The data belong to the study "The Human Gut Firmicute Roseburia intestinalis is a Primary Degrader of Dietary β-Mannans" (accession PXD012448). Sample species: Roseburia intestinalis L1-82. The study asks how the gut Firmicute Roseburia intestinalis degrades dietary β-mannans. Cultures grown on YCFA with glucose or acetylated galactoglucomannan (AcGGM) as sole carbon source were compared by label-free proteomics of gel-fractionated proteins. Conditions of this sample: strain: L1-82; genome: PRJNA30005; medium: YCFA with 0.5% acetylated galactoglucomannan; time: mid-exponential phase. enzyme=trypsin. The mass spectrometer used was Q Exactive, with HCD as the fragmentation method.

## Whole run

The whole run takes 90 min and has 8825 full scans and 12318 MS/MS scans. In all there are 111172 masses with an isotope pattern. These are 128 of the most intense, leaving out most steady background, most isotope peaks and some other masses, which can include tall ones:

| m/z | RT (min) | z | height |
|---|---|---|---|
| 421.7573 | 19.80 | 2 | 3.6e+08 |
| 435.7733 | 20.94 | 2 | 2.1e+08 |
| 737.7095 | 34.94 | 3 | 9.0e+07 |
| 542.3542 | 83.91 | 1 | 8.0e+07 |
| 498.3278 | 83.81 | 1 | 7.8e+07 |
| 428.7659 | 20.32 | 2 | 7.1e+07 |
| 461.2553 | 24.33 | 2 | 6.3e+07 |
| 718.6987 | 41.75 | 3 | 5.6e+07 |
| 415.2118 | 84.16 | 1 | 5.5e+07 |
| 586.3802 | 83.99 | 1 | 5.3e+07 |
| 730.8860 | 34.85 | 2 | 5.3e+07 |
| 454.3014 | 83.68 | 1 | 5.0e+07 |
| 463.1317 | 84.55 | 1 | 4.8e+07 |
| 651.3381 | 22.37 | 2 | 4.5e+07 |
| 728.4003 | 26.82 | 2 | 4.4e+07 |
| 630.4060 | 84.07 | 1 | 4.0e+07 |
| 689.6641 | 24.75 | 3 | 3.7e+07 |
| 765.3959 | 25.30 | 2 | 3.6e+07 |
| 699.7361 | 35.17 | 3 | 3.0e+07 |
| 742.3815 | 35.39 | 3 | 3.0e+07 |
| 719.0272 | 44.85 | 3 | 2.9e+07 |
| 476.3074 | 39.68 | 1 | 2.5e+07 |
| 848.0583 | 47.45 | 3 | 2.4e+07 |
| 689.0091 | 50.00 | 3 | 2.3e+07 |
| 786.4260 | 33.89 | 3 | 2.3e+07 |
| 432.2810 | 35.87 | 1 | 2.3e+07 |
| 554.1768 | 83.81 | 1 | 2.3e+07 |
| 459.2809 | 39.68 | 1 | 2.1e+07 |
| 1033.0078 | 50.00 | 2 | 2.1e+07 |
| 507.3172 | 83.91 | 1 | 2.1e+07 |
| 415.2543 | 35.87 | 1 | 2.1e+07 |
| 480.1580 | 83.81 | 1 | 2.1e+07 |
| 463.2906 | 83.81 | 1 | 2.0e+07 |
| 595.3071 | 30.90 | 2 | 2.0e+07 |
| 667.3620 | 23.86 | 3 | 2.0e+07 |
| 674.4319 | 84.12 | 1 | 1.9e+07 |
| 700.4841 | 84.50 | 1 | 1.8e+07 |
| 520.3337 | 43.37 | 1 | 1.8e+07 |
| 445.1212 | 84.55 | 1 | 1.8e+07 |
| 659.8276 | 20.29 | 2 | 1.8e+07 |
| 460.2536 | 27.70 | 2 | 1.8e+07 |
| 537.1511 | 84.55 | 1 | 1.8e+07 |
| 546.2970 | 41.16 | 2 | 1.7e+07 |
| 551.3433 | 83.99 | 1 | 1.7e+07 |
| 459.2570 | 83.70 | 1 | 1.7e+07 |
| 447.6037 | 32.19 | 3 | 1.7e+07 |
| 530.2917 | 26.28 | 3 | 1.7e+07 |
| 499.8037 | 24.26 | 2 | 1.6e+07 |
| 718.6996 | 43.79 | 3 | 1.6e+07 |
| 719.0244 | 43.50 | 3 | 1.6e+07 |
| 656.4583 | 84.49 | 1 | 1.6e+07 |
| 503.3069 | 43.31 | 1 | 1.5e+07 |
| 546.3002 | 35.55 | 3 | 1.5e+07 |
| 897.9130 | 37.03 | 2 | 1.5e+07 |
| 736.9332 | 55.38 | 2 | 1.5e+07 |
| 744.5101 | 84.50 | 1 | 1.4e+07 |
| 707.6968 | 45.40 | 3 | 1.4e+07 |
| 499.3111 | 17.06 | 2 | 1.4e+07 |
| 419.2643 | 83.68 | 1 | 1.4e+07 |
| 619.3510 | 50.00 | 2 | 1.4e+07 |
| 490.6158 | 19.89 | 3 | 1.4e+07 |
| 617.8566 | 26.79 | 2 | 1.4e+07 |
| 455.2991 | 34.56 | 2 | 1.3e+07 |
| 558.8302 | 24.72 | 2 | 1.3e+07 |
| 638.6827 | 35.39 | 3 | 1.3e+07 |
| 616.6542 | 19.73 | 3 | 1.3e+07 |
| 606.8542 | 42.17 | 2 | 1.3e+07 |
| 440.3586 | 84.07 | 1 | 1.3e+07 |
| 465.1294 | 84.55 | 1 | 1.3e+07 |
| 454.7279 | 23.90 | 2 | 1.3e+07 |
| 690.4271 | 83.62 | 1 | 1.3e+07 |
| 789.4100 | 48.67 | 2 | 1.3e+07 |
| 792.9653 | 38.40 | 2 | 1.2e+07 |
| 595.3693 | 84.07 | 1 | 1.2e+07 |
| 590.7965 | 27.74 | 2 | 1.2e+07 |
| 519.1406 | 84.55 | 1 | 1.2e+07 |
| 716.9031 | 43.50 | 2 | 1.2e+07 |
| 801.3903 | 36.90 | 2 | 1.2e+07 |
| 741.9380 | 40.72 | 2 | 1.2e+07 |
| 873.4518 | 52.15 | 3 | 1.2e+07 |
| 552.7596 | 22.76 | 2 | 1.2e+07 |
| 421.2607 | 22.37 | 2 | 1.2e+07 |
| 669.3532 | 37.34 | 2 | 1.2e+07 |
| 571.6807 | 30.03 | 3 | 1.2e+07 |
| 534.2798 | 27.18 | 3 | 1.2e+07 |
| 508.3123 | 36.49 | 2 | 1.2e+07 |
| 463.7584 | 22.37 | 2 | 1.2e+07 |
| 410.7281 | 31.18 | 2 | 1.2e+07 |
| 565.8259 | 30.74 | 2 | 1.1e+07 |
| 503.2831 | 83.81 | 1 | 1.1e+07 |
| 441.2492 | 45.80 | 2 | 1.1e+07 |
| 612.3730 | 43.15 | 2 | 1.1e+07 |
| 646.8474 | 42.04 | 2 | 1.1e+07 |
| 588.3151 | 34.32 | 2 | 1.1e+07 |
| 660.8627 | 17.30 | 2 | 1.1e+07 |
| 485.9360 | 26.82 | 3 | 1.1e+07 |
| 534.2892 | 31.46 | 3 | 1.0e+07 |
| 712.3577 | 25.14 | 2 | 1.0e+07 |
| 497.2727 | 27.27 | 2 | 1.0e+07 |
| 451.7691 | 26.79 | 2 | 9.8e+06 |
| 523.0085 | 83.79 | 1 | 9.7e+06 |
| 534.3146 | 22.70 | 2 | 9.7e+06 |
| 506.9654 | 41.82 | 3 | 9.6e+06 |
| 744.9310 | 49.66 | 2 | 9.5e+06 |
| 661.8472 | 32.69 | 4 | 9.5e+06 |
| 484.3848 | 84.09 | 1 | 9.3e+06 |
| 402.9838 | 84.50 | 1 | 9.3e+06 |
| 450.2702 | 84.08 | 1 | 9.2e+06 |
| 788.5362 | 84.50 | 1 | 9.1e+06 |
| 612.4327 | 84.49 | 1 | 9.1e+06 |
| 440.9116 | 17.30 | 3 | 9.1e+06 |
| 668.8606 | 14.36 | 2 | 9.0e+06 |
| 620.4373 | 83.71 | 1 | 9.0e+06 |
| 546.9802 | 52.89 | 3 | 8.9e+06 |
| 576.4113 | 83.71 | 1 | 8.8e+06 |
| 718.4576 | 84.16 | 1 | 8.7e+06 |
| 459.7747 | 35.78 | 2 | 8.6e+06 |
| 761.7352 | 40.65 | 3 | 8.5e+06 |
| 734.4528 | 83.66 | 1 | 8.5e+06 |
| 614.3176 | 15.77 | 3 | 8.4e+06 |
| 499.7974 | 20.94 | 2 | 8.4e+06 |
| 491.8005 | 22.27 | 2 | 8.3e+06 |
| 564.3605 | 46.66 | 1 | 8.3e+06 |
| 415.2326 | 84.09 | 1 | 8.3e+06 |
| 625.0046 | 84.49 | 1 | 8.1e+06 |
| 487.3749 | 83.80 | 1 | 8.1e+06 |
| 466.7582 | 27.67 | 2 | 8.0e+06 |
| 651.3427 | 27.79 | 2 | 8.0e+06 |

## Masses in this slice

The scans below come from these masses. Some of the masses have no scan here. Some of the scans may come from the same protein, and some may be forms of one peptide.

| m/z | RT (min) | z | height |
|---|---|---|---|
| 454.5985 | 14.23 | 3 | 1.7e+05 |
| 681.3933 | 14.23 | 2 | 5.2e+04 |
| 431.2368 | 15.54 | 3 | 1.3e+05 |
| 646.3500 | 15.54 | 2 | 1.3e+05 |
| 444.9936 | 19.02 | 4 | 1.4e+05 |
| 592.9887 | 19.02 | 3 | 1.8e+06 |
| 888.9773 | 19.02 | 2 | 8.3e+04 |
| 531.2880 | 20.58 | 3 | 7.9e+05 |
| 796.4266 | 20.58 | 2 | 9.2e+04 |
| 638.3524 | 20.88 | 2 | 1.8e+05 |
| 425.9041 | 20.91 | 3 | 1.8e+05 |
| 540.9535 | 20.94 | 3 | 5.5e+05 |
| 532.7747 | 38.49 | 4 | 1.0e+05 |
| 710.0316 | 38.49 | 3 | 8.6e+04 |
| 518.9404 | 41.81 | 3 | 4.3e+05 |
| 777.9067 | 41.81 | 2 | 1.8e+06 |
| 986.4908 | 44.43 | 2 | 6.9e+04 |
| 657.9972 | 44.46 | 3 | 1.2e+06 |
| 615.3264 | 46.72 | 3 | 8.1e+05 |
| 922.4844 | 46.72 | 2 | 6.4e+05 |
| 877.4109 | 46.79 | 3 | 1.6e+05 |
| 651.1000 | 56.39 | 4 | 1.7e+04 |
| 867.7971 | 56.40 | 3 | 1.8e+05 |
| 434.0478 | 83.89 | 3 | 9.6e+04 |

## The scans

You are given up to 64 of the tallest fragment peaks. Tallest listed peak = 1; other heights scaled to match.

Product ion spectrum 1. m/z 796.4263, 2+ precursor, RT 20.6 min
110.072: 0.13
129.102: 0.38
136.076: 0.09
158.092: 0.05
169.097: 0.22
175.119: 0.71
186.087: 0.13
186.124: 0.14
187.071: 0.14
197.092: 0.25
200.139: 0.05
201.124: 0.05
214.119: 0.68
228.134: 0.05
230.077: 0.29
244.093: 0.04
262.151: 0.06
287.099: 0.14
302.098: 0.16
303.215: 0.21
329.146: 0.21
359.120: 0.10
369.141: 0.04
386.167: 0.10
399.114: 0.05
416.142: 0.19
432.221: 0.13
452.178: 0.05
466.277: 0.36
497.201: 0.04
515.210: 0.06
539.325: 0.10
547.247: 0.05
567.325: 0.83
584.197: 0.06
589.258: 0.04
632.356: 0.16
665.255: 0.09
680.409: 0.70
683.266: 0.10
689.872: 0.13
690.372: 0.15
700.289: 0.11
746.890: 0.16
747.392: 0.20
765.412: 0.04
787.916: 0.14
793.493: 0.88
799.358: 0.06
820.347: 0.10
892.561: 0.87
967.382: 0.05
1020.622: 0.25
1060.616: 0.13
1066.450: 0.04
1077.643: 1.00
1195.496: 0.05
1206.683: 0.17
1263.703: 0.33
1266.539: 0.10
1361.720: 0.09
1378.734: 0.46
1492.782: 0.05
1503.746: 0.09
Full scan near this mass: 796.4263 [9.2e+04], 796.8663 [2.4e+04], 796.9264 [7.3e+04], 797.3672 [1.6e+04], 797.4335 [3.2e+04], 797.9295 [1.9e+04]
Peak assignments: 136.076 is immonium Y, 158.092 is y1-NH3, 175.119 is y1, 186.087 is internal GQ, 186.124 is a2, 187.071 is internal GE, 197.092 is b2-NH3, 200.139 is internal QV-CO, 214.119 is b2, 228.134 is internal QV, 230.077 is internal ND, 244.093 is internal GEG, 287.099 is internal NDG, 302.098 is internal DGE, 303.215 is y2, 329.146 is b3, 359.120 is internal DGEG, 369.141 is b4-NH3, 386.167 is b4, 416.142 is internal NDGE, 466.277 is y3, 497.201 is b5-H2O, 515.210 is b5, 539.325 is y9++, 567.325 is y4, 632.356 is y11++, 680.409 is y5, 683.266 is b7-NH3, 689.872 is y12++, 690.372 is y12++ isotope, 700.289 is b7, 746.890 is y13++, 747.392 is y13++ isotope, 787.916 is prec-NH3++, 793.493 is y6, 799.358 is b8, 892.561 is y7, 1020.622 is y8, 1060.616 is y9-NH3, 1077.643 is y9, 1206.683 is y10, 1263.703 is y11, 1378.734 is y12, 1492.782 is y13
Plausible peptides:
1. VNDGEGQVLLTYKR (0.99)

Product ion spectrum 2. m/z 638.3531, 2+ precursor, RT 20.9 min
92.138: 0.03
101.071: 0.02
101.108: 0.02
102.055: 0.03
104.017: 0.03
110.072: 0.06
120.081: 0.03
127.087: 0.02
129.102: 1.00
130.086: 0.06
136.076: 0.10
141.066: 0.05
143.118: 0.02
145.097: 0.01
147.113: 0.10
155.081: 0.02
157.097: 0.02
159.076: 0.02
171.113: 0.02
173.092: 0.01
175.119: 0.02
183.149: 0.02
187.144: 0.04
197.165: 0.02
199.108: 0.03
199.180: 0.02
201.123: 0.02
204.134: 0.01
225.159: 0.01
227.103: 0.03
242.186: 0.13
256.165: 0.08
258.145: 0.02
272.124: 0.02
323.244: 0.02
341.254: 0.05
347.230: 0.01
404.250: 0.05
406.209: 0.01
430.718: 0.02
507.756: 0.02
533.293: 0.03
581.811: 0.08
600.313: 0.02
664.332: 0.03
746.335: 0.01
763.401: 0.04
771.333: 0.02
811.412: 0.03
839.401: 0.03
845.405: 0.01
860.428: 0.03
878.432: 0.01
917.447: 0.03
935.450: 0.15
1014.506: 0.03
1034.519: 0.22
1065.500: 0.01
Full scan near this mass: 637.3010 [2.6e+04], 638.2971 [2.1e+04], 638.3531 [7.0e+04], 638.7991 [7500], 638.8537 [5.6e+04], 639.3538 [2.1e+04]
Peak assignments: 101.108 is immonium K, 102.055 is immonium E, 129.102 is y1-H2O, 130.086 is y1-NH3, 147.113 is y1, 225.159 is b2-NH3, 242.186 is b2, 258.145 is internal GTV, 272.124 is internal VGD, 323.244 is b3-H2O, 341.254 is b3, 347.230 is y3, 404.250 is y4, 533.293 is y5, 581.811 is y11++, 664.332 is y6, 763.401 is y7, 878.432 is y8, 917.447 is y9-H2O, 935.450 is y9, 1034.519 is y10
Plausible peptides:
1. IKVGDVMEGTVK (0.99)
Further peaks fit a co-eluting peptide: VAYREGYPEVGSYYEK, charge 3, m/z 637.30; its peaks: 171.113 is b2, 746.335 is y6, 839.401 is b7, 845.405 is y7, 1065.500 is b9

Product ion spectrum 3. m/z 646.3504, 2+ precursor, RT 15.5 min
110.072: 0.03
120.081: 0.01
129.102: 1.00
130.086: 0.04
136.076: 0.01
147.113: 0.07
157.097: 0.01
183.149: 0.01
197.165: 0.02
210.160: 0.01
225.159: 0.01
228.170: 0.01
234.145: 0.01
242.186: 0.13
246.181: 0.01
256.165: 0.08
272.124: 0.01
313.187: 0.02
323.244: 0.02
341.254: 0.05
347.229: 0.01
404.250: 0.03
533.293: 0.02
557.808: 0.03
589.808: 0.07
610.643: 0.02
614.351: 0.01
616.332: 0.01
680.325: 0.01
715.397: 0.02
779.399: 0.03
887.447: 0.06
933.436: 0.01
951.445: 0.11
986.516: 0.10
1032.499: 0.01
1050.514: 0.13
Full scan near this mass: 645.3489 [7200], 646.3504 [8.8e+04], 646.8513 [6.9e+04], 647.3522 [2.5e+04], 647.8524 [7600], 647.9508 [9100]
Relative to scan 2, this peptide measures about 15.99 Da heavier. Shared peaks include that scan's b2, b3, y1, y3, y4 and y5. Shifted by that mass, divided by the ion's charge: that scan's y6 to 680.325, y7 to 779.399, y9 to 951.445, y10 to 1050.514, y11++ to 589.808.
Peak assignments: 129.102 is y1-H2O, 130.086 is y1-NH3, 147.113 is y1, 225.159 is b2-NH3, 228.170 is y2-H2O, 242.186 is b2, 246.181 is y2, 272.124 is internal VGD, 323.244 is b3-H2O, 341.254 is b3, 347.229 is y3, 404.250 is y4, 533.293 is y5, 557.808 is y11-CH4SO++, 589.808 is y11++, 614.351 is prec-CH4SO++, 616.332 is y6-CH4SO, 680.325 is y6, 715.397 is y7-CH4SO, 779.399 is y7, 887.447 is y9-CH4SO, 933.436 is y9-H2O, 951.445 is y9, 986.516 is y10-CH4SO, 1032.499 is y10-H2O, 1050.514 is y10
Plausible peptides:
1. IKVGDVM[Oxidation]EGTVK (0.99)

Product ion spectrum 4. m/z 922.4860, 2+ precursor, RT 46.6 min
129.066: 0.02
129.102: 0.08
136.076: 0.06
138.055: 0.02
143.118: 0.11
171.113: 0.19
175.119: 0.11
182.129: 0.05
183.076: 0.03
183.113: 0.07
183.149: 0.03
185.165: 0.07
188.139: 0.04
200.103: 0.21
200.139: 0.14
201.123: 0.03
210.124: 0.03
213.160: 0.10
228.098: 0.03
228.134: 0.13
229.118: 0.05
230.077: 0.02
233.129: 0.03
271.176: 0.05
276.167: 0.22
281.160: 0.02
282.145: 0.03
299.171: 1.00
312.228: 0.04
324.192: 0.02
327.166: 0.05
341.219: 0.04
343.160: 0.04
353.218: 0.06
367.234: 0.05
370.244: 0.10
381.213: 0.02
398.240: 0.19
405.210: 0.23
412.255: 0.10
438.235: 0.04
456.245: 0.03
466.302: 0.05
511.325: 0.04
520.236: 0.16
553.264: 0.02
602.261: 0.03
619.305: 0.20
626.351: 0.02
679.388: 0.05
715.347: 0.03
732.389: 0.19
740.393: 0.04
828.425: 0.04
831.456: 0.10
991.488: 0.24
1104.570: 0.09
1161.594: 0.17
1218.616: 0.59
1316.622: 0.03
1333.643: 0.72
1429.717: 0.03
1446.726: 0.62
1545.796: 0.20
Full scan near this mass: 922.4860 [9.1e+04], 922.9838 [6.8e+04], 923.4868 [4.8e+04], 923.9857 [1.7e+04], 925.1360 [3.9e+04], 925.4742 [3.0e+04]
Peak assignments: 143.118 is a2, 171.113 is b2, 175.119 is y1, 185.165 is internal VL-CO, 200.103 is internal AQ, 200.139 is internal QV-CO, 201.123 is internal LD-CO, 213.160 is internal VL, 228.134 is internal QV, 229.118 is internal LD, 230.077 is internal DGG, 271.176 is a3, 276.167 is y2, 281.160 is b3-H2O, 282.145 is b3-NH3, 299.171 is b3, 312.228 is internal VIV, 341.219 is internal QVL, 343.160 is internal LDGG, 370.244 is a4, 381.213 is b4-NH3, 398.240 is b4, 405.210 is y3, 412.255 is internal AQVL, 456.245 is internal QVLD, 511.325 is b5, 520.236 is y4, 619.305 is y5, 626.351 is b6, 715.347 is y13-NH3++, 732.389 is y6, 740.393 is b8, 828.425 is y15-H2O++, 831.456 is y7, 991.488 is y8, 1104.570 is y9, 1161.594 is y10, 1218.616 is y11, 1316.622 is y12-NH3, 1333.643 is y12, 1446.726 is y13, 1545.796 is y14
Plausible peptides:
1. VAQVLDGGLC[Carbamidomethyl]VIVDETR (0.99)

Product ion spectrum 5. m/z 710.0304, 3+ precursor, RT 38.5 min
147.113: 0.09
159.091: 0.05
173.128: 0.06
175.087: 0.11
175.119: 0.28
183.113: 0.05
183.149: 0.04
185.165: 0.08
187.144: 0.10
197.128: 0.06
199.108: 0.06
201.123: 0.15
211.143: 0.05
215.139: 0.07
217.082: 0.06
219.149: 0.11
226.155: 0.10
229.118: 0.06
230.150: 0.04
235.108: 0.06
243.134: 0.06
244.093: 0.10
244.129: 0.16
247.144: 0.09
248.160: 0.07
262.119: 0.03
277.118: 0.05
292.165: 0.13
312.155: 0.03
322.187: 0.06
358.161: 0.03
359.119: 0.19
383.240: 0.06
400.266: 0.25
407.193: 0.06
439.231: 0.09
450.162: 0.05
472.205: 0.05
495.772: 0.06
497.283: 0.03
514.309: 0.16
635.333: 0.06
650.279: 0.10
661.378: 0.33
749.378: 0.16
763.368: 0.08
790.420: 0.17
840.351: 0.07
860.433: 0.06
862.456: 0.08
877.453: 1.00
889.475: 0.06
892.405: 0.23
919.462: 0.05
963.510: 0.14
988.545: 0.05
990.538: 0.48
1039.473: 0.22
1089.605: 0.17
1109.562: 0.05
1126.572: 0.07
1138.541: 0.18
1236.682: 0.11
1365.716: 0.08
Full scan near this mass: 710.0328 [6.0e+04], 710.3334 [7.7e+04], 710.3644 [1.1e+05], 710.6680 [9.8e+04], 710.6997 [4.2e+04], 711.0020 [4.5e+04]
Peak assignments: 173.128 is internal IS-CO, 175.119 is y1, 183.113 is internal IS-H2O, 201.123 is internal IS, 215.139 is internal IE-CO, 217.082 is internal SE, 219.149 is internal FV-CO, 226.155 is internal PK, 229.118 is internal DI, 243.134 is internal IE, 244.093 is internal DQ, 244.129 is internal KD, 247.144 is internal FV, 262.119 is internal FN, 277.118 is internal EF, 292.165 is b2, 358.161 is internal DIE, 359.119 is internal DQD, 383.240 is y3-NH3, 400.266 is y3, 407.193 is b3, 439.231 is y7++, 472.205 is internal DQDI, 495.772 is y8++, 497.283 is y4-NH3, 514.309 is y4, 650.279 is b5, 661.378 is y5, 763.368 is b6, 790.420 is y6, 860.433 is y7-NH3, 877.453 is y7, 892.405 is b7, 990.538 is y8, 1039.473 is b8, 1089.605 is y9, 1138.541 is b9, 1236.682 is y10, 1365.716 is y11
Plausible peptides:
1. YKDQDIEFVISEFNPKR (0.99)

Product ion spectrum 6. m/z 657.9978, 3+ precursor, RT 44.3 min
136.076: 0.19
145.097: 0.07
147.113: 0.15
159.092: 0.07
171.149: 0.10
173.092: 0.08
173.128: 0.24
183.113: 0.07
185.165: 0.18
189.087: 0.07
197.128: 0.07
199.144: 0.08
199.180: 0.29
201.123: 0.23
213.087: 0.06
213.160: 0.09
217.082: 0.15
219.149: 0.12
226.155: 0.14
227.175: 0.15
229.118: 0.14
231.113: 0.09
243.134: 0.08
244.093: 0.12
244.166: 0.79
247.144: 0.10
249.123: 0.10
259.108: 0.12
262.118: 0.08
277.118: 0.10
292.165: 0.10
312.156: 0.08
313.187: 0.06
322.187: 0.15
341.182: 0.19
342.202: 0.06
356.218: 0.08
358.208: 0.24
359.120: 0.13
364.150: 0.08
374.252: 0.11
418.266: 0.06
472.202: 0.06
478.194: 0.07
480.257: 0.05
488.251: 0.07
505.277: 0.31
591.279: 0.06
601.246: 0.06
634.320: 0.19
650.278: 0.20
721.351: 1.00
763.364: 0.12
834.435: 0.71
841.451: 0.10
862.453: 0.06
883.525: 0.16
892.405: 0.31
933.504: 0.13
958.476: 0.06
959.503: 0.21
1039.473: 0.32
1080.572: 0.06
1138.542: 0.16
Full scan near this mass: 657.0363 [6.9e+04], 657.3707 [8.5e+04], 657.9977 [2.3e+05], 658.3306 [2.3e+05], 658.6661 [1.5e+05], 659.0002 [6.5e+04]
Relative to scan 5, the neutral mass is about 156.10 Da lighter. Shared peaks include that scan's b2, b5, b6, b7, b8 and b9. Shifted by that mass: that scan's y3 to 244.166 (y2 here), y4 to 358.208 (y3 here), y5 to 505.277 (y4 here), y6 to 634.320 (y5 here), y7 to 721.351 (y6 here).
Peak assignments: 136.076 is immonium Y, 147.113 is y1, 173.128 is internal IS-CO, 183.113 is internal IS-H2O, 185.165 is internal VI-CO, 189.087 is internal SE-CO, 201.123 is internal IS, 213.160 is internal VI, 217.082 is internal SE, 219.149 is internal FV-CO, 226.155 is y2-H2O, 229.118 is internal DI, 243.134 is internal IE, 244.093 is internal DQ, 244.166 is y2, 247.144 is internal FV, 249.123 is internal EF-CO, 259.108 is internal EF-H2O, 262.118 is internal FN, 277.118 is internal EF, 292.165 is b2, 341.182 is y3-NH3, 358.208 is y3, 359.120 is internal DQD, 364.150 is internal SEF, 472.202 is internal DQDI, 478.194 is internal SEFN, 488.251 is y4-NH3, 505.277 is y4, 634.320 is y5, 650.278 is b5, 721.351 is y6, 763.364 is b6, 834.435 is y7, 892.405 is b7, 933.504 is y8, 1039.473 is b8, 1080.572 is y9, 1138.542 is b9
Plausible peptides:
1. YKDQDIEFVISEFNPK (0.99)
Further peaks fit a co-eluting peptide: LIEVIAGVNTPDETVSAIK, charge 3, m/z 657.04; its peaks: 227.175 is b2, 356.218 is b3, 418.266 is y4, 862.453 is y8, 959.503 is y9

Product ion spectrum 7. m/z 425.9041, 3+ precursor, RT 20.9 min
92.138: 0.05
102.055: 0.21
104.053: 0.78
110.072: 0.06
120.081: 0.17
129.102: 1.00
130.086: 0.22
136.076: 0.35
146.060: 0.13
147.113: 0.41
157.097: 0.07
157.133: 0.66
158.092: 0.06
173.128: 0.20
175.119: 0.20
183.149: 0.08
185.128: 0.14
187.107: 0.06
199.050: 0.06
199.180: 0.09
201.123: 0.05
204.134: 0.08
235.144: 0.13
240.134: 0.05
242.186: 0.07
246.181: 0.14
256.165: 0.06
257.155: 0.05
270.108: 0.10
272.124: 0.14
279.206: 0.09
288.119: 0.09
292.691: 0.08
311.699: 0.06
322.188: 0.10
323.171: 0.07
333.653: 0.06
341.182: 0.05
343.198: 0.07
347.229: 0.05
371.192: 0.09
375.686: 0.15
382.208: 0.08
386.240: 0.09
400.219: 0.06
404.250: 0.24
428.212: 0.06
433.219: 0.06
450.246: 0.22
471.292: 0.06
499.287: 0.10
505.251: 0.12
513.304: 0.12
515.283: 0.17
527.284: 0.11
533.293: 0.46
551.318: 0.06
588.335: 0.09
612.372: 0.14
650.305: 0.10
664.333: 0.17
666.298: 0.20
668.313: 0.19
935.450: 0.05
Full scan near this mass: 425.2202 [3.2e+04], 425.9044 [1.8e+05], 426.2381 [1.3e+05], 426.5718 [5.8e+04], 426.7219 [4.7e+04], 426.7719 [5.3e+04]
The same neutral mass as scan 2, in a different charge state and at about the same time. The peaks in common include that scan's b2, y1, y3, y4, y5, y6 and y9.
Peak assignments: 102.055 is immonium E, 104.053 is immonium M, 129.102 is y1-H2O, 130.086 is y1-NH3, 147.113 is y1, 242.186 is b2, 246.181 is y2, 257.155 is b5++, 270.108 is internal EGT-H2O, 272.124 is internal VGD, 288.119 is internal EGT, 347.229 is y3, 371.192 is internal VGDV, 382.208 is y7++, 386.240 is y4-H2O, 400.219 is internal KVGD, 404.250 is y4, 513.304 is b5, 515.283 is y5-H2O, 533.293 is y5, 612.372 is b6, 664.333 is y6, 935.450 is y9
Plausible peptides:
1. IKVGDVMEGTVK (0.99)

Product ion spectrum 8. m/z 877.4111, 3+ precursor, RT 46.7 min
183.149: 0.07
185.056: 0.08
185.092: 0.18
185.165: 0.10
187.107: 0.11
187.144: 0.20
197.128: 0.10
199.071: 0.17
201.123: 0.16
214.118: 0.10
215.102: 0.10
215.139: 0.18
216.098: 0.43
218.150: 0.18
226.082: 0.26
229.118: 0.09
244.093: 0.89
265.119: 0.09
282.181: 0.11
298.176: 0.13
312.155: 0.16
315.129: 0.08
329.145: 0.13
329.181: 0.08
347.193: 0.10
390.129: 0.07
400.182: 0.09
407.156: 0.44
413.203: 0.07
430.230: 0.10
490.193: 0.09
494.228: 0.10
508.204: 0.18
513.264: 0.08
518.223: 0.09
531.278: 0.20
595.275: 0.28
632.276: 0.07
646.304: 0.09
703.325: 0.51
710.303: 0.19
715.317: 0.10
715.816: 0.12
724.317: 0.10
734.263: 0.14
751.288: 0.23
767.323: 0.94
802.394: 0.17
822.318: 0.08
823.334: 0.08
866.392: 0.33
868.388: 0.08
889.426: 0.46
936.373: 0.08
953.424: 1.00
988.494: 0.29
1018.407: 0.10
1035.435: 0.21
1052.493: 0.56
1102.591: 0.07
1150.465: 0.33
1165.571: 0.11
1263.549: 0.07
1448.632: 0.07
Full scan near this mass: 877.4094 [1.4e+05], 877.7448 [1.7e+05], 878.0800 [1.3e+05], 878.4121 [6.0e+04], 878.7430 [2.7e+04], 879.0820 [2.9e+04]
Peak assignments: 187.107 is internal VS, 187.144 is internal LT-CO, 197.128 is internal LT-H2O, 201.123 is y2-NH3, 214.118 is internal NV, 215.102 is internal VD, 215.139 is internal LT, 216.098 is a2, 218.150 is y2, 226.082 is b2-H2O, 229.118 is internal DL, 244.093 is b2, 265.119 is internal YT, 315.129 is internal NEA, 329.145 is internal NVD, 329.181 is y3-H2O, 347.193 is y3, 390.129 is b3-NH3, 400.182 is internal ANVD, 407.156 is b3, 430.230 is y4-CH4SO, 490.193 is b4-H2O, 494.228 is y4, 508.204 is b4, 531.278 is y5-CH4SO, 595.275 is y5, 646.304 is y6-CH4SO, 703.325 is y7-CH4SO, 710.303 is y6, 734.263 is b6-NH3, 751.288 is b6, 767.323 is y7, 802.394 is y8-CH4SO, 822.318 is b7, 866.392 is y8, 889.426 is y9-CH4SO, 936.373 is b8, 953.424 is y9, 988.494 is y10-CH4SO, 1018.407 is b9-NH3, 1035.435 is b9, 1052.493 is y10, 1150.465 is b10, 1165.571 is y11, 1263.549 is b11
Plausible peptides:
1. NEYTNEANVDLTTLVSVGDTM[Oxidation]EAK (0.99)

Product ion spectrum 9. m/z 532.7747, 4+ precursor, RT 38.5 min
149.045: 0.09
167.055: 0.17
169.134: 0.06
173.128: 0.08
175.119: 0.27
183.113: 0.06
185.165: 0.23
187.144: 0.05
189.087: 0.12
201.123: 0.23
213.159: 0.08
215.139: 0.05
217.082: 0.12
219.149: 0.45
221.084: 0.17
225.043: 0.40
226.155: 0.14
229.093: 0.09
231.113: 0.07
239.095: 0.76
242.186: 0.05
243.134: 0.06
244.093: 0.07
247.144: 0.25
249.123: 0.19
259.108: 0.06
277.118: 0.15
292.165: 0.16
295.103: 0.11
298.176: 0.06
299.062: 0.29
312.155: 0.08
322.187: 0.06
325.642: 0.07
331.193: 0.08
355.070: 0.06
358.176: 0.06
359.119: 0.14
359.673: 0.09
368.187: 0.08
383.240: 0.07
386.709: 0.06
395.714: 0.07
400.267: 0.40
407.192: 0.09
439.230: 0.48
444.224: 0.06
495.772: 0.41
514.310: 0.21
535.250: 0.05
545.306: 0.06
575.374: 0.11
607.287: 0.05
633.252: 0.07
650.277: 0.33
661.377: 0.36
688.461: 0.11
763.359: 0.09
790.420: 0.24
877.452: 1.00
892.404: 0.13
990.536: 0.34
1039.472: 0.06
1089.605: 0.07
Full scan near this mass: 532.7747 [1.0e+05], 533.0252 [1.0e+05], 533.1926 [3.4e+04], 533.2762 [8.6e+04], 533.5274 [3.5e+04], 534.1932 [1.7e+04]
The same neutral mass as scan 5, in a different charge state and at about the same time. Recurring here: scan 5's y4, y5, y6, y7, y7++, y8, y8++ and y9.
Peak assignments: 173.128 is internal IS-CO, 175.119 is y1, 183.113 is internal IS-H2O, 185.165 is internal VI-CO, 189.087 is internal SE-CO, 201.123 is internal IS, 213.159 is internal VI, 215.139 is internal IE-CO, 217.082 is internal SE, 219.149 is internal FV-CO, 226.155 is internal PK, 243.134 is internal IE, 244.093 is internal DQ, 247.144 is internal FV, 249.123 is internal EF-CO, 259.108 is internal EF-H2O, 277.118 is internal EF, 292.165 is b2, 325.642 is b5++, 331.193 is y5++, 359.119 is internal DQD, 383.240 is y3-NH3, 386.709 is y6-H2O++, 395.714 is y6++, 400.267 is y3, 407.192 is b3, 439.230 is y7++, 495.772 is y8++, 514.310 is y4, 535.250 is b4, 545.306 is y9++, 633.252 is b5-NH3, 650.277 is b5, 661.377 is y5, 763.359 is b6, 790.420 is y6, 877.452 is y7, 892.404 is b7, 990.536 is y8, 1039.472 is b8, 1089.605 is y9
Plausible peptides:
1. YKDQDIEFVISEFNPKR (0.99)

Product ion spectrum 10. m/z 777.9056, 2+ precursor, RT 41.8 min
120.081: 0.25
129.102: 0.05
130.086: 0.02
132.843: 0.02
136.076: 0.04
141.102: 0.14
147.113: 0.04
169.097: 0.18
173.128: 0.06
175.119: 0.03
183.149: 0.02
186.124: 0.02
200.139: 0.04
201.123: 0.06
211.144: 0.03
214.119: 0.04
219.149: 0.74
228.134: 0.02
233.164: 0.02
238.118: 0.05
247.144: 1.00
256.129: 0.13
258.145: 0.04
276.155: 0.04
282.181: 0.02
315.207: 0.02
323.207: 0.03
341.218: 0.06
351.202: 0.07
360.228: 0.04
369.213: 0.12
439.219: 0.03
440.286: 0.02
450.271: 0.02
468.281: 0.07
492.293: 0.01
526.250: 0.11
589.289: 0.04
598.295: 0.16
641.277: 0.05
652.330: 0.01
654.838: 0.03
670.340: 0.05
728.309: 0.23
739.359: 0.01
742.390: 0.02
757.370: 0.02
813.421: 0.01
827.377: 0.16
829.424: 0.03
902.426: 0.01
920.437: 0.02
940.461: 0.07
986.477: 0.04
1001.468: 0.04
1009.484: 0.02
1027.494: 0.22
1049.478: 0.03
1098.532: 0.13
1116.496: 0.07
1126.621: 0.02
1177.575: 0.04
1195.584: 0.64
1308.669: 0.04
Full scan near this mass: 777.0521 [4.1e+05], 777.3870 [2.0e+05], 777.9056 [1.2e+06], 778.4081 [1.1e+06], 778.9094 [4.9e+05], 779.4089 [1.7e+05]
Peak assignments: 120.081 is immonium F, 129.102 is y1-H2O, 130.086 is y1-NH3, 136.076 is immonium Y, 141.102 is internal PA-CO, 147.113 is y1, 169.097 is internal PA, 173.128 is internal SL-CO, 183.149 is internal IP-CO, 201.123 is internal SL, 211.144 is internal IP, 219.149 is a2, 238.118 is internal PAS-H2O, 247.144 is b2, 256.129 is internal PAS, 258.145 is y2-H2O, 276.155 is y2, 282.181 is internal IPA, 360.228 is b3, 369.213 is internal IPAS, 439.219 is y3, 468.281 is internal PASLV, 526.250 is y4, 589.289 is y11-H2O++, 598.295 is y11++, 641.277 is y5, 654.838 is y12++, 728.309 is y6, 827.377 is y7, 940.461 is y8, 1009.484 is y9-H2O, 1027.494 is y9, 1098.532 is y10, 1177.575 is y11-H2O, 1195.584 is y11, 1308.669 is y12
Plausible peptides:
1. VFIPASLVSDSYEK (0.99)

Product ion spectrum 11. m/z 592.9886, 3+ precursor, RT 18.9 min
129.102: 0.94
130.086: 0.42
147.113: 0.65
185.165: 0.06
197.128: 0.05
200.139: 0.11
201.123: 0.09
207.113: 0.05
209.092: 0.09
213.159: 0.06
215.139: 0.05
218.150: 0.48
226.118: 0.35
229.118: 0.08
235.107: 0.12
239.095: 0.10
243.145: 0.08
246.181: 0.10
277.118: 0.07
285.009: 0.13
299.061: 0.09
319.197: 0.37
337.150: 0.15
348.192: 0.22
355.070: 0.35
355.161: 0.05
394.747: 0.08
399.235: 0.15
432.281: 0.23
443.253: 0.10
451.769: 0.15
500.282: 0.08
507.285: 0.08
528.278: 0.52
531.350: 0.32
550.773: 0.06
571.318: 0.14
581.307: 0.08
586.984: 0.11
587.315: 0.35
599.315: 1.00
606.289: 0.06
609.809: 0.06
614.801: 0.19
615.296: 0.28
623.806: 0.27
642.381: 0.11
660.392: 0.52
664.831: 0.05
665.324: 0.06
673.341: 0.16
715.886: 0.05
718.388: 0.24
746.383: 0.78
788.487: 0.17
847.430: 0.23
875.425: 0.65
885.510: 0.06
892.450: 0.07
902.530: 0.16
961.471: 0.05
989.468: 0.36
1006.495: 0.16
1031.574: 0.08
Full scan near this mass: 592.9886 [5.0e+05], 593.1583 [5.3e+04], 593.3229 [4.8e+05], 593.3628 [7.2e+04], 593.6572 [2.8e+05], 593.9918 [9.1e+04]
Peak assignments: 129.102 is y1-H2O, 130.086 is y1-NH3, 147.113 is y1, 185.165 is internal VL-CO, 197.128 is internal LT-H2O, 200.139 is y2-H2O, 201.123 is y2-NH3, 213.159 is internal VL, 215.139 is internal LT, 218.150 is y2, 229.118 is internal EV, 243.145 is internal NK, 277.118 is internal FE, 319.197 is y3, 394.747 is y7++, 399.235 is b3, 432.281 is y4, 443.253 is y8-NH3++, 451.769 is y8++, 500.282 is a4, 507.285 is y9-H2O++, 528.278 is b4, 531.350 is y5, 550.773 is b9-NH3++, 571.318 is a5, 581.307 is b5-H2O, 586.984 is prec-H2O+++, 587.315 is prec-NH3+++, 599.315 is b5, 614.801 is b10-H2O++, 615.296 is b10-NH3++, 623.806 is b10++, 642.381 is y6-H2O, 660.392 is y6, 664.831 is b11-NH3++, 673.341 is b11++, 718.388 is a6, 746.383 is b6, 788.487 is y7, 847.430 is a7, 875.425 is b7, 885.510 is y8-NH3, 902.530 is y8, 961.471 is a8, 989.468 is b8, 1031.574 is y9
Plausible peptides:
1. RLEEAFENKEVLTAK (0.99)

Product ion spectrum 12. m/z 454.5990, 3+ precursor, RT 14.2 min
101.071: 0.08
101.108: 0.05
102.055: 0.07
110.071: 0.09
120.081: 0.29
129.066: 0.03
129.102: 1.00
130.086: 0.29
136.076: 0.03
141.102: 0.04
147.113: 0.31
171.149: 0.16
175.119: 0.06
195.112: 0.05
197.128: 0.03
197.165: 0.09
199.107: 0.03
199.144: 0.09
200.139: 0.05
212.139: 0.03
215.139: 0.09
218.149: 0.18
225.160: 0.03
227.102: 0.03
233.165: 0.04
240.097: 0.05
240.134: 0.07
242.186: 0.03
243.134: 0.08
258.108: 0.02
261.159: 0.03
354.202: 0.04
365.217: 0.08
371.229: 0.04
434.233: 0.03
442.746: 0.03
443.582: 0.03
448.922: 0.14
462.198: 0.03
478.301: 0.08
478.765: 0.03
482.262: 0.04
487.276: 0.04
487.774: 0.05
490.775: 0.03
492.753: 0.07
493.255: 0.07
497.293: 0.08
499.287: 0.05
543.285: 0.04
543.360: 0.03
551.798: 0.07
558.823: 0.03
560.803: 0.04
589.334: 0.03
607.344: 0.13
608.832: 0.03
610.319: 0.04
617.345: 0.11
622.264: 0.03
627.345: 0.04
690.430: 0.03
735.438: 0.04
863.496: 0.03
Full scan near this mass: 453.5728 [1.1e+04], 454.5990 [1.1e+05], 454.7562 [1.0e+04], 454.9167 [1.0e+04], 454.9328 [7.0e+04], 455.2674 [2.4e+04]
Peak assignments: 101.071 is immonium Q, 101.108 is a1, 102.055 is immonium E, 120.081 is immonium F, 129.102 is y1-H2O, 130.086 is y1-NH3, 147.113 is y1, 200.139 is y2-H2O, 215.139 is internal LE-CO, 218.149 is y2, 225.160 is b2-NH3, 233.165 is internal LF-CO, 240.097 is internal EQ-H2O, 242.186 is b2, 243.134 is internal LE, 258.108 is internal EQ, 261.159 is internal LF, 354.202 is b3-NH3, 365.217 is y3, 371.229 is b3, 434.233 is b7-NH3++, 442.746 is b7++, 448.922 is prec-NH3+++, 478.301 is y4, 482.262 is b4-NH3, 487.276 is y8-H2O++, 490.775 is b8-NH3++, 499.287 is b4, 551.798 is y9-H2O++, 560.803 is y9++, 589.334 is y5-H2O, 607.344 is y5, 608.832 is y10-NH3++, 610.319 is b5-NH3, 617.345 is y10++, 627.345 is b5, 735.438 is y6, 863.496 is y7
Plausible peptides:
1. KLEQQKELFAK (0.99)

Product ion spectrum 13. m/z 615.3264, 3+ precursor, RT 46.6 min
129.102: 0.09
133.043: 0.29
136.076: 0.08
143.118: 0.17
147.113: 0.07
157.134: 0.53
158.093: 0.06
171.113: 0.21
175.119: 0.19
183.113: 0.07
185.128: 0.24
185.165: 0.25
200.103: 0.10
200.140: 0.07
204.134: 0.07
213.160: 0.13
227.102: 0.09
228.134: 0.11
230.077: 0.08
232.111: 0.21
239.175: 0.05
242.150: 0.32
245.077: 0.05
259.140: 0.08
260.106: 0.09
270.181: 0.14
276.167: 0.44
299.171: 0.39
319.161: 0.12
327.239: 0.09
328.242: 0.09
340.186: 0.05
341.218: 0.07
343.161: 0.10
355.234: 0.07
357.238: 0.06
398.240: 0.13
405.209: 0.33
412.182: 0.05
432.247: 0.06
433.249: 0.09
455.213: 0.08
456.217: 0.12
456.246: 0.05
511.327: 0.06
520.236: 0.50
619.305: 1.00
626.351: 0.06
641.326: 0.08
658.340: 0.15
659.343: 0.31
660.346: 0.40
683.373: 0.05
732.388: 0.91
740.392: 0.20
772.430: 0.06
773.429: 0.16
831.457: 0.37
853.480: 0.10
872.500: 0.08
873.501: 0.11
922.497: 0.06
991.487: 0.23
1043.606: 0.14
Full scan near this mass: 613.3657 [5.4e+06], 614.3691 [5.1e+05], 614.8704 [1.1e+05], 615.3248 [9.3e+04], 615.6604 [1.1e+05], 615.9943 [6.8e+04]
Same neutral mass as scan 4, at another charge and at about the same time. Shared peaks include that scan's y1, y2, y3, y4, y5, y6, y7 and y8.
Peak assignments: 133.043 is immonium C(cam), 143.118 is a2, 158.093 is y1-NH3, 171.113 is b2, 175.119 is y1, 185.165 is internal VL-CO, 200.103 is internal AQ, 200.140 is internal QV-CO, 213.160 is internal VL, 228.134 is internal QV, 230.077 is internal DGG, 232.111 is internal C[Carbamidomethyl]V-CO, 245.077 is internal DE, 259.140 is y2-NH3, 260.106 is internal C[Carbamidomethyl]V, 276.167 is y2, 299.171 is b3, 341.218 is internal QVL, 343.161 is internal LDGG, 398.240 is b4, 405.209 is y3, 456.246 is internal QVLD, 511.327 is b5, 520.236 is y4, 619.305 is y5, 626.351 is b6, 683.373 is b7, 732.388 is y6, 740.392 is b8, 831.457 is y7, 853.480 is b9, 991.487 is y8
Plausible peptides:
1. VAQVLDGGLC[Carbamidomethyl]VIVDETR (0.99)

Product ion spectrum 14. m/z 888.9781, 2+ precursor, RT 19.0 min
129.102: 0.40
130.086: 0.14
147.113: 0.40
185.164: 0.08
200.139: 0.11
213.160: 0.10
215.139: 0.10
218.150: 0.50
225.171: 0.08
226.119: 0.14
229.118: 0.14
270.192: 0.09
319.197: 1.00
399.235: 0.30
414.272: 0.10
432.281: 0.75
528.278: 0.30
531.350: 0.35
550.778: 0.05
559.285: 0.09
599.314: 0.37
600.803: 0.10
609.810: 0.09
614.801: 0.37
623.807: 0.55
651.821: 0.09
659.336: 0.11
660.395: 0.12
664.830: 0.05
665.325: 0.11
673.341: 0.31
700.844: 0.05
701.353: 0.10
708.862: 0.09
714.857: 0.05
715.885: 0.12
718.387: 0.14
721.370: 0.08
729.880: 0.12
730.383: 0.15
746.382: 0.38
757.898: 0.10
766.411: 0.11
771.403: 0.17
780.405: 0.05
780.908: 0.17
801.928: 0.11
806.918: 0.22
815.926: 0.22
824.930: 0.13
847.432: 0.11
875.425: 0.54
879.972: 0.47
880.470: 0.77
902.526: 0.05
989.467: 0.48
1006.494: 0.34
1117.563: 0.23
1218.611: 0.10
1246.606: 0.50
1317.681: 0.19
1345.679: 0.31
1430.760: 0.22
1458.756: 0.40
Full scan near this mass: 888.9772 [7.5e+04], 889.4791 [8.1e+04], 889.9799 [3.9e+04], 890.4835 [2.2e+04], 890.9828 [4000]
The same neutral mass as scan 11, at another charge and at about the same time. Recurring here: that scan's b11++, y1, y2, y3, y4, y5, y6 and y8.
Peak assignments: 129.102 is y1-H2O, 130.086 is y1-NH3, 147.113 is y1, 185.164 is internal VL-CO, 200.139 is y2-H2O, 213.160 is internal VL, 215.139 is internal LT, 218.150 is y2, 229.118 is internal EV, 270.192 is b2, 319.197 is y3, 399.235 is b3, 414.272 is y4-H2O, 432.281 is y4, 528.278 is b4, 531.350 is y5, 559.285 is b9++, 599.314 is b5, 614.801 is b10-H2O++, 623.807 is b10++, 660.395 is y6, 664.830 is b11-NH3++, 673.341 is b11++, 718.387 is a6, 721.370 is b12-NH3++, 729.880 is b12++, 730.383 is b12++ isotope, 746.382 is b6, 771.403 is b13-H2O++, 780.405 is b13++, 801.928 is y14-H2O++, 806.918 is b14-H2O++, 815.926 is b14++, 847.432 is a7, 875.425 is b7, 879.972 is prec-H2O++, 880.470 is prec-NH3++, 902.526 is y8, 989.467 is b8, 1117.563 is b9, 1218.611 is a10, 1246.606 is b10, 1317.681 is a11, 1345.679 is b11, 1430.760 is a12, 1458.756 is b12
Plausible peptides:
1. RLEEAFENKEVLTAK (0.99)

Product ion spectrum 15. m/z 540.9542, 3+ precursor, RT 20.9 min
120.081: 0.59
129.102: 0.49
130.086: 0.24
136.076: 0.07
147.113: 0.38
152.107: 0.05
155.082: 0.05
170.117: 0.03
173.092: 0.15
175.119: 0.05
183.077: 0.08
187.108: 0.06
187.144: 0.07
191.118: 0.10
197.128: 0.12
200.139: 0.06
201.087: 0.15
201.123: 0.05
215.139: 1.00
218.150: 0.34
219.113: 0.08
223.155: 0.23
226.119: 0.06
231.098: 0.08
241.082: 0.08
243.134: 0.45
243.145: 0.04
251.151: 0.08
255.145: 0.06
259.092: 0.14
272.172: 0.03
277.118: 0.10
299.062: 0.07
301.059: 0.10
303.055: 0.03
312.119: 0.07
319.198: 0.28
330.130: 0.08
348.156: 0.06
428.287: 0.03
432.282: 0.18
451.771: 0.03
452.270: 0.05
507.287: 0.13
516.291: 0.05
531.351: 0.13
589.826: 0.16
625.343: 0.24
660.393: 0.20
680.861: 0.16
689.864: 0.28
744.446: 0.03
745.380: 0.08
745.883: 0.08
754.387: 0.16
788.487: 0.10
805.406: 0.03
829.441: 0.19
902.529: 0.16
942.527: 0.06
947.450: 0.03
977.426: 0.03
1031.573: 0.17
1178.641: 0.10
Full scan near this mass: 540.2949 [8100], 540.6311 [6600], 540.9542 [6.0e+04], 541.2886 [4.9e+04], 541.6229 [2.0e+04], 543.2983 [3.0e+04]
Against scan 14, this peptide measures about 156.10 Da lighter. The peaks in common include scan 14's y1, y2, y3, y4, y5, y6 and y8. Shifted by that mass: that scan's b3 to 243.134 (b2 here).
Peak assignments: 120.081 is immonium F, 129.102 is y1-H2O, 130.086 is y1-NH3, 147.113 is y1, 155.082 is internal TA-H2O, 173.092 is internal TA, 183.077 is internal EA-H2O, 191.118 is internal AF-CO, 200.139 is y2-H2O, 201.087 is internal EA, 201.123 is y2-NH3, 215.139 is a2, 218.150 is y2, 219.113 is internal AF, 231.098 is internal EE-CO, 241.082 is internal EE-H2O, 243.134 is b2, 243.145 is internal NK, 259.092 is internal EE, 277.118 is internal FE, 312.119 is internal EEA-H2O, 319.198 is y3, 330.130 is internal EEA, 348.156 is internal EAF, 432.282 is y4, 451.771 is y8++, 507.287 is y9-H2O++, 516.291 is y9++, 531.351 is y5, 589.826 is y10++, 625.343 is y11++, 660.393 is y6, 680.861 is y12-H2O++, 689.864 is y12++, 745.380 is y13-H2O++, 745.883 is y13-H2O++ isotope, 754.387 is y13++, 788.487 is y7, 902.529 is y8, 1031.573 is y9, 1178.641 is y10
Plausible peptides:
1. LEEAFENKEVLTAK (0.99)

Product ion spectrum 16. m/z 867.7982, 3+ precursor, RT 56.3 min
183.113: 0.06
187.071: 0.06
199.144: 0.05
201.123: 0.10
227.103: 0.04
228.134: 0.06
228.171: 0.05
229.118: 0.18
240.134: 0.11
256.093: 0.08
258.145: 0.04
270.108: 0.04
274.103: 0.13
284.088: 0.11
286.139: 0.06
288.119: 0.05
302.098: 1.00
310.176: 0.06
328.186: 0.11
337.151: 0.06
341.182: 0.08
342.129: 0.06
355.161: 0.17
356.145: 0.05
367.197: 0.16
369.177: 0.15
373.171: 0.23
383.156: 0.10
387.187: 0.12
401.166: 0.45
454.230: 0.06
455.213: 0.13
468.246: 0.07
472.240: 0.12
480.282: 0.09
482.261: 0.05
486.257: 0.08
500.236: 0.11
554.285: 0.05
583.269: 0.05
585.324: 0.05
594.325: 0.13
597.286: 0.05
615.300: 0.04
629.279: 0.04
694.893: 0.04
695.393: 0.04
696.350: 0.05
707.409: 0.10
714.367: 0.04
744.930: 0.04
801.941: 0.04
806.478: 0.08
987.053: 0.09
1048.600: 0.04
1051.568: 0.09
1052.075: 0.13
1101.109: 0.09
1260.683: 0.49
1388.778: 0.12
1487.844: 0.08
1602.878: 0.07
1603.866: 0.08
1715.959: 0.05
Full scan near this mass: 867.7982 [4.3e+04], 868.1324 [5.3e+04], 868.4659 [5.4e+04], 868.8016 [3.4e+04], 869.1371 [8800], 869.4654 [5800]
Peak assignments: 183.113 is internal TV-H2O, 187.071 is internal GE, 199.144 is internal VV, 201.123 is internal TV, 228.134 is internal LN, 228.171 is internal VK, 229.118 is internal EV, 240.134 is internal GTV-H2O, 258.145 is internal GTV, 270.108 is internal EGT-H2O, 274.103 is a3, 284.088 is b3-H2O, 286.139 is internal GEV, 288.119 is internal EGT, 302.098 is b3, 310.176 is y2, 328.186 is internal EVV, 341.182 is internal KPD, 342.129 is internal PDE, 367.197 is y3, 373.171 is a4, 383.156 is b4-H2O, 387.187 is internal VEGT, 401.166 is b4, 455.213 is internal PDEI, 472.240 is a5, 480.282 is y4, 500.236 is b5, 554.285 is internal PDEIV, 594.325 is y5, 629.279 is b6, 694.893 is y12++, 695.393 is y12++ isotope, 707.409 is y6, 801.941 is y14++, 806.478 is y7, 987.053 is y18++, 1048.600 is y9, 1051.568 is y19++, 1052.075 is y19++ isotope, 1101.109 is y20++, 1260.683 is y11, 1388.778 is y12, 1487.844 is y13, 1602.878 is y14, 1715.959 is y15
Plausible peptides:
1. N[Deamidated]GEVVEGTVIDVKPDEIVLNIGYK (0.95)

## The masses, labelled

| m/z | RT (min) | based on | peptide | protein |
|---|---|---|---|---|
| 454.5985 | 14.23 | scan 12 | KLEQQKELFAK | rps1 |
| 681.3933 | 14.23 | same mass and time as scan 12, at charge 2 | KLEQQKELFAK | rps1 |
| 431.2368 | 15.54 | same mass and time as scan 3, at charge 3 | IKVGDVM[Oxidation]EGTVK | rps1 |
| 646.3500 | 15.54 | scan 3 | IKVGDVM[Oxidation]EGTVK | rps1 |
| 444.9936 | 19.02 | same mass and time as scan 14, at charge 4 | RLEEAFENKEVLTAK | rps1 |
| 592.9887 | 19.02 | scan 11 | RLEEAFENKEVLTAK | rps1 |
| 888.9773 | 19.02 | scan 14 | RLEEAFENKEVLTAK | rps1 |
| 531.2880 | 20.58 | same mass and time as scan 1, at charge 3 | VNDGEGQVLLTYKR | rps1 |
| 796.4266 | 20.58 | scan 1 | VNDGEGQVLLTYKR | rps1 |
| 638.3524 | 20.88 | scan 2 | IKVGDVMEGTVK | rps1 |
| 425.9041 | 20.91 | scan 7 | IKVGDVMEGTVK | rps1 |
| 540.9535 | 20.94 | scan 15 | LEEAFENKEVLTAK | rps1 |
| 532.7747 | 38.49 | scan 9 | YKDQDIEFVISEFNPKR | rps1 |
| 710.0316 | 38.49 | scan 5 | YKDQDIEFVISEFNPKR | rps1 |
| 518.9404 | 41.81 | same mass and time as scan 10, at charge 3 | VFIPASLVSDSYEK | rps1 |
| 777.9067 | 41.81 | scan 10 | VFIPASLVSDSYEK | rps1 |
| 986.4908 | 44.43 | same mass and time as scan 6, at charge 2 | YKDQDIEFVISEFNPK | rps1 |
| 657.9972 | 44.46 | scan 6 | YKDQDIEFVISEFNPK | rps1 |
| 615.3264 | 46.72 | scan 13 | VAQVLDGGLC[Carbamidomethyl]VIVDETR | rps1 |
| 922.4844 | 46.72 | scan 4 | VAQVLDGGLC[Carbamidomethyl]VIVDETR | rps1 |
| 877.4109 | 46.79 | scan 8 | NEYTNEANVDLTTLVSVGDTM[Oxidation]EAK | rps1 |
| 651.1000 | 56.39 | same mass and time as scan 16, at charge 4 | N[Deamidated]GEVVEGTVIDVKPDEIVLNIGYK | rps1 |
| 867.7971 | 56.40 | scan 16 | N[Deamidated]GEVVEGTVIDVKPDEIVLNIGYK | rps1 |
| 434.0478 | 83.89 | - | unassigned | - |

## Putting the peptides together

- Scans 1, 2, 3, 4, 5, 6, 7, 8, 9, 10, 11, 12, 13, 14, 15 and 16: 11 peptides of 30S ribosomal protein S1 (rps1, C7GDH9). These scans cover residues 19-42, 50-73, 77-90, 99-144, 149-165 and 180-202 of its 374 residues.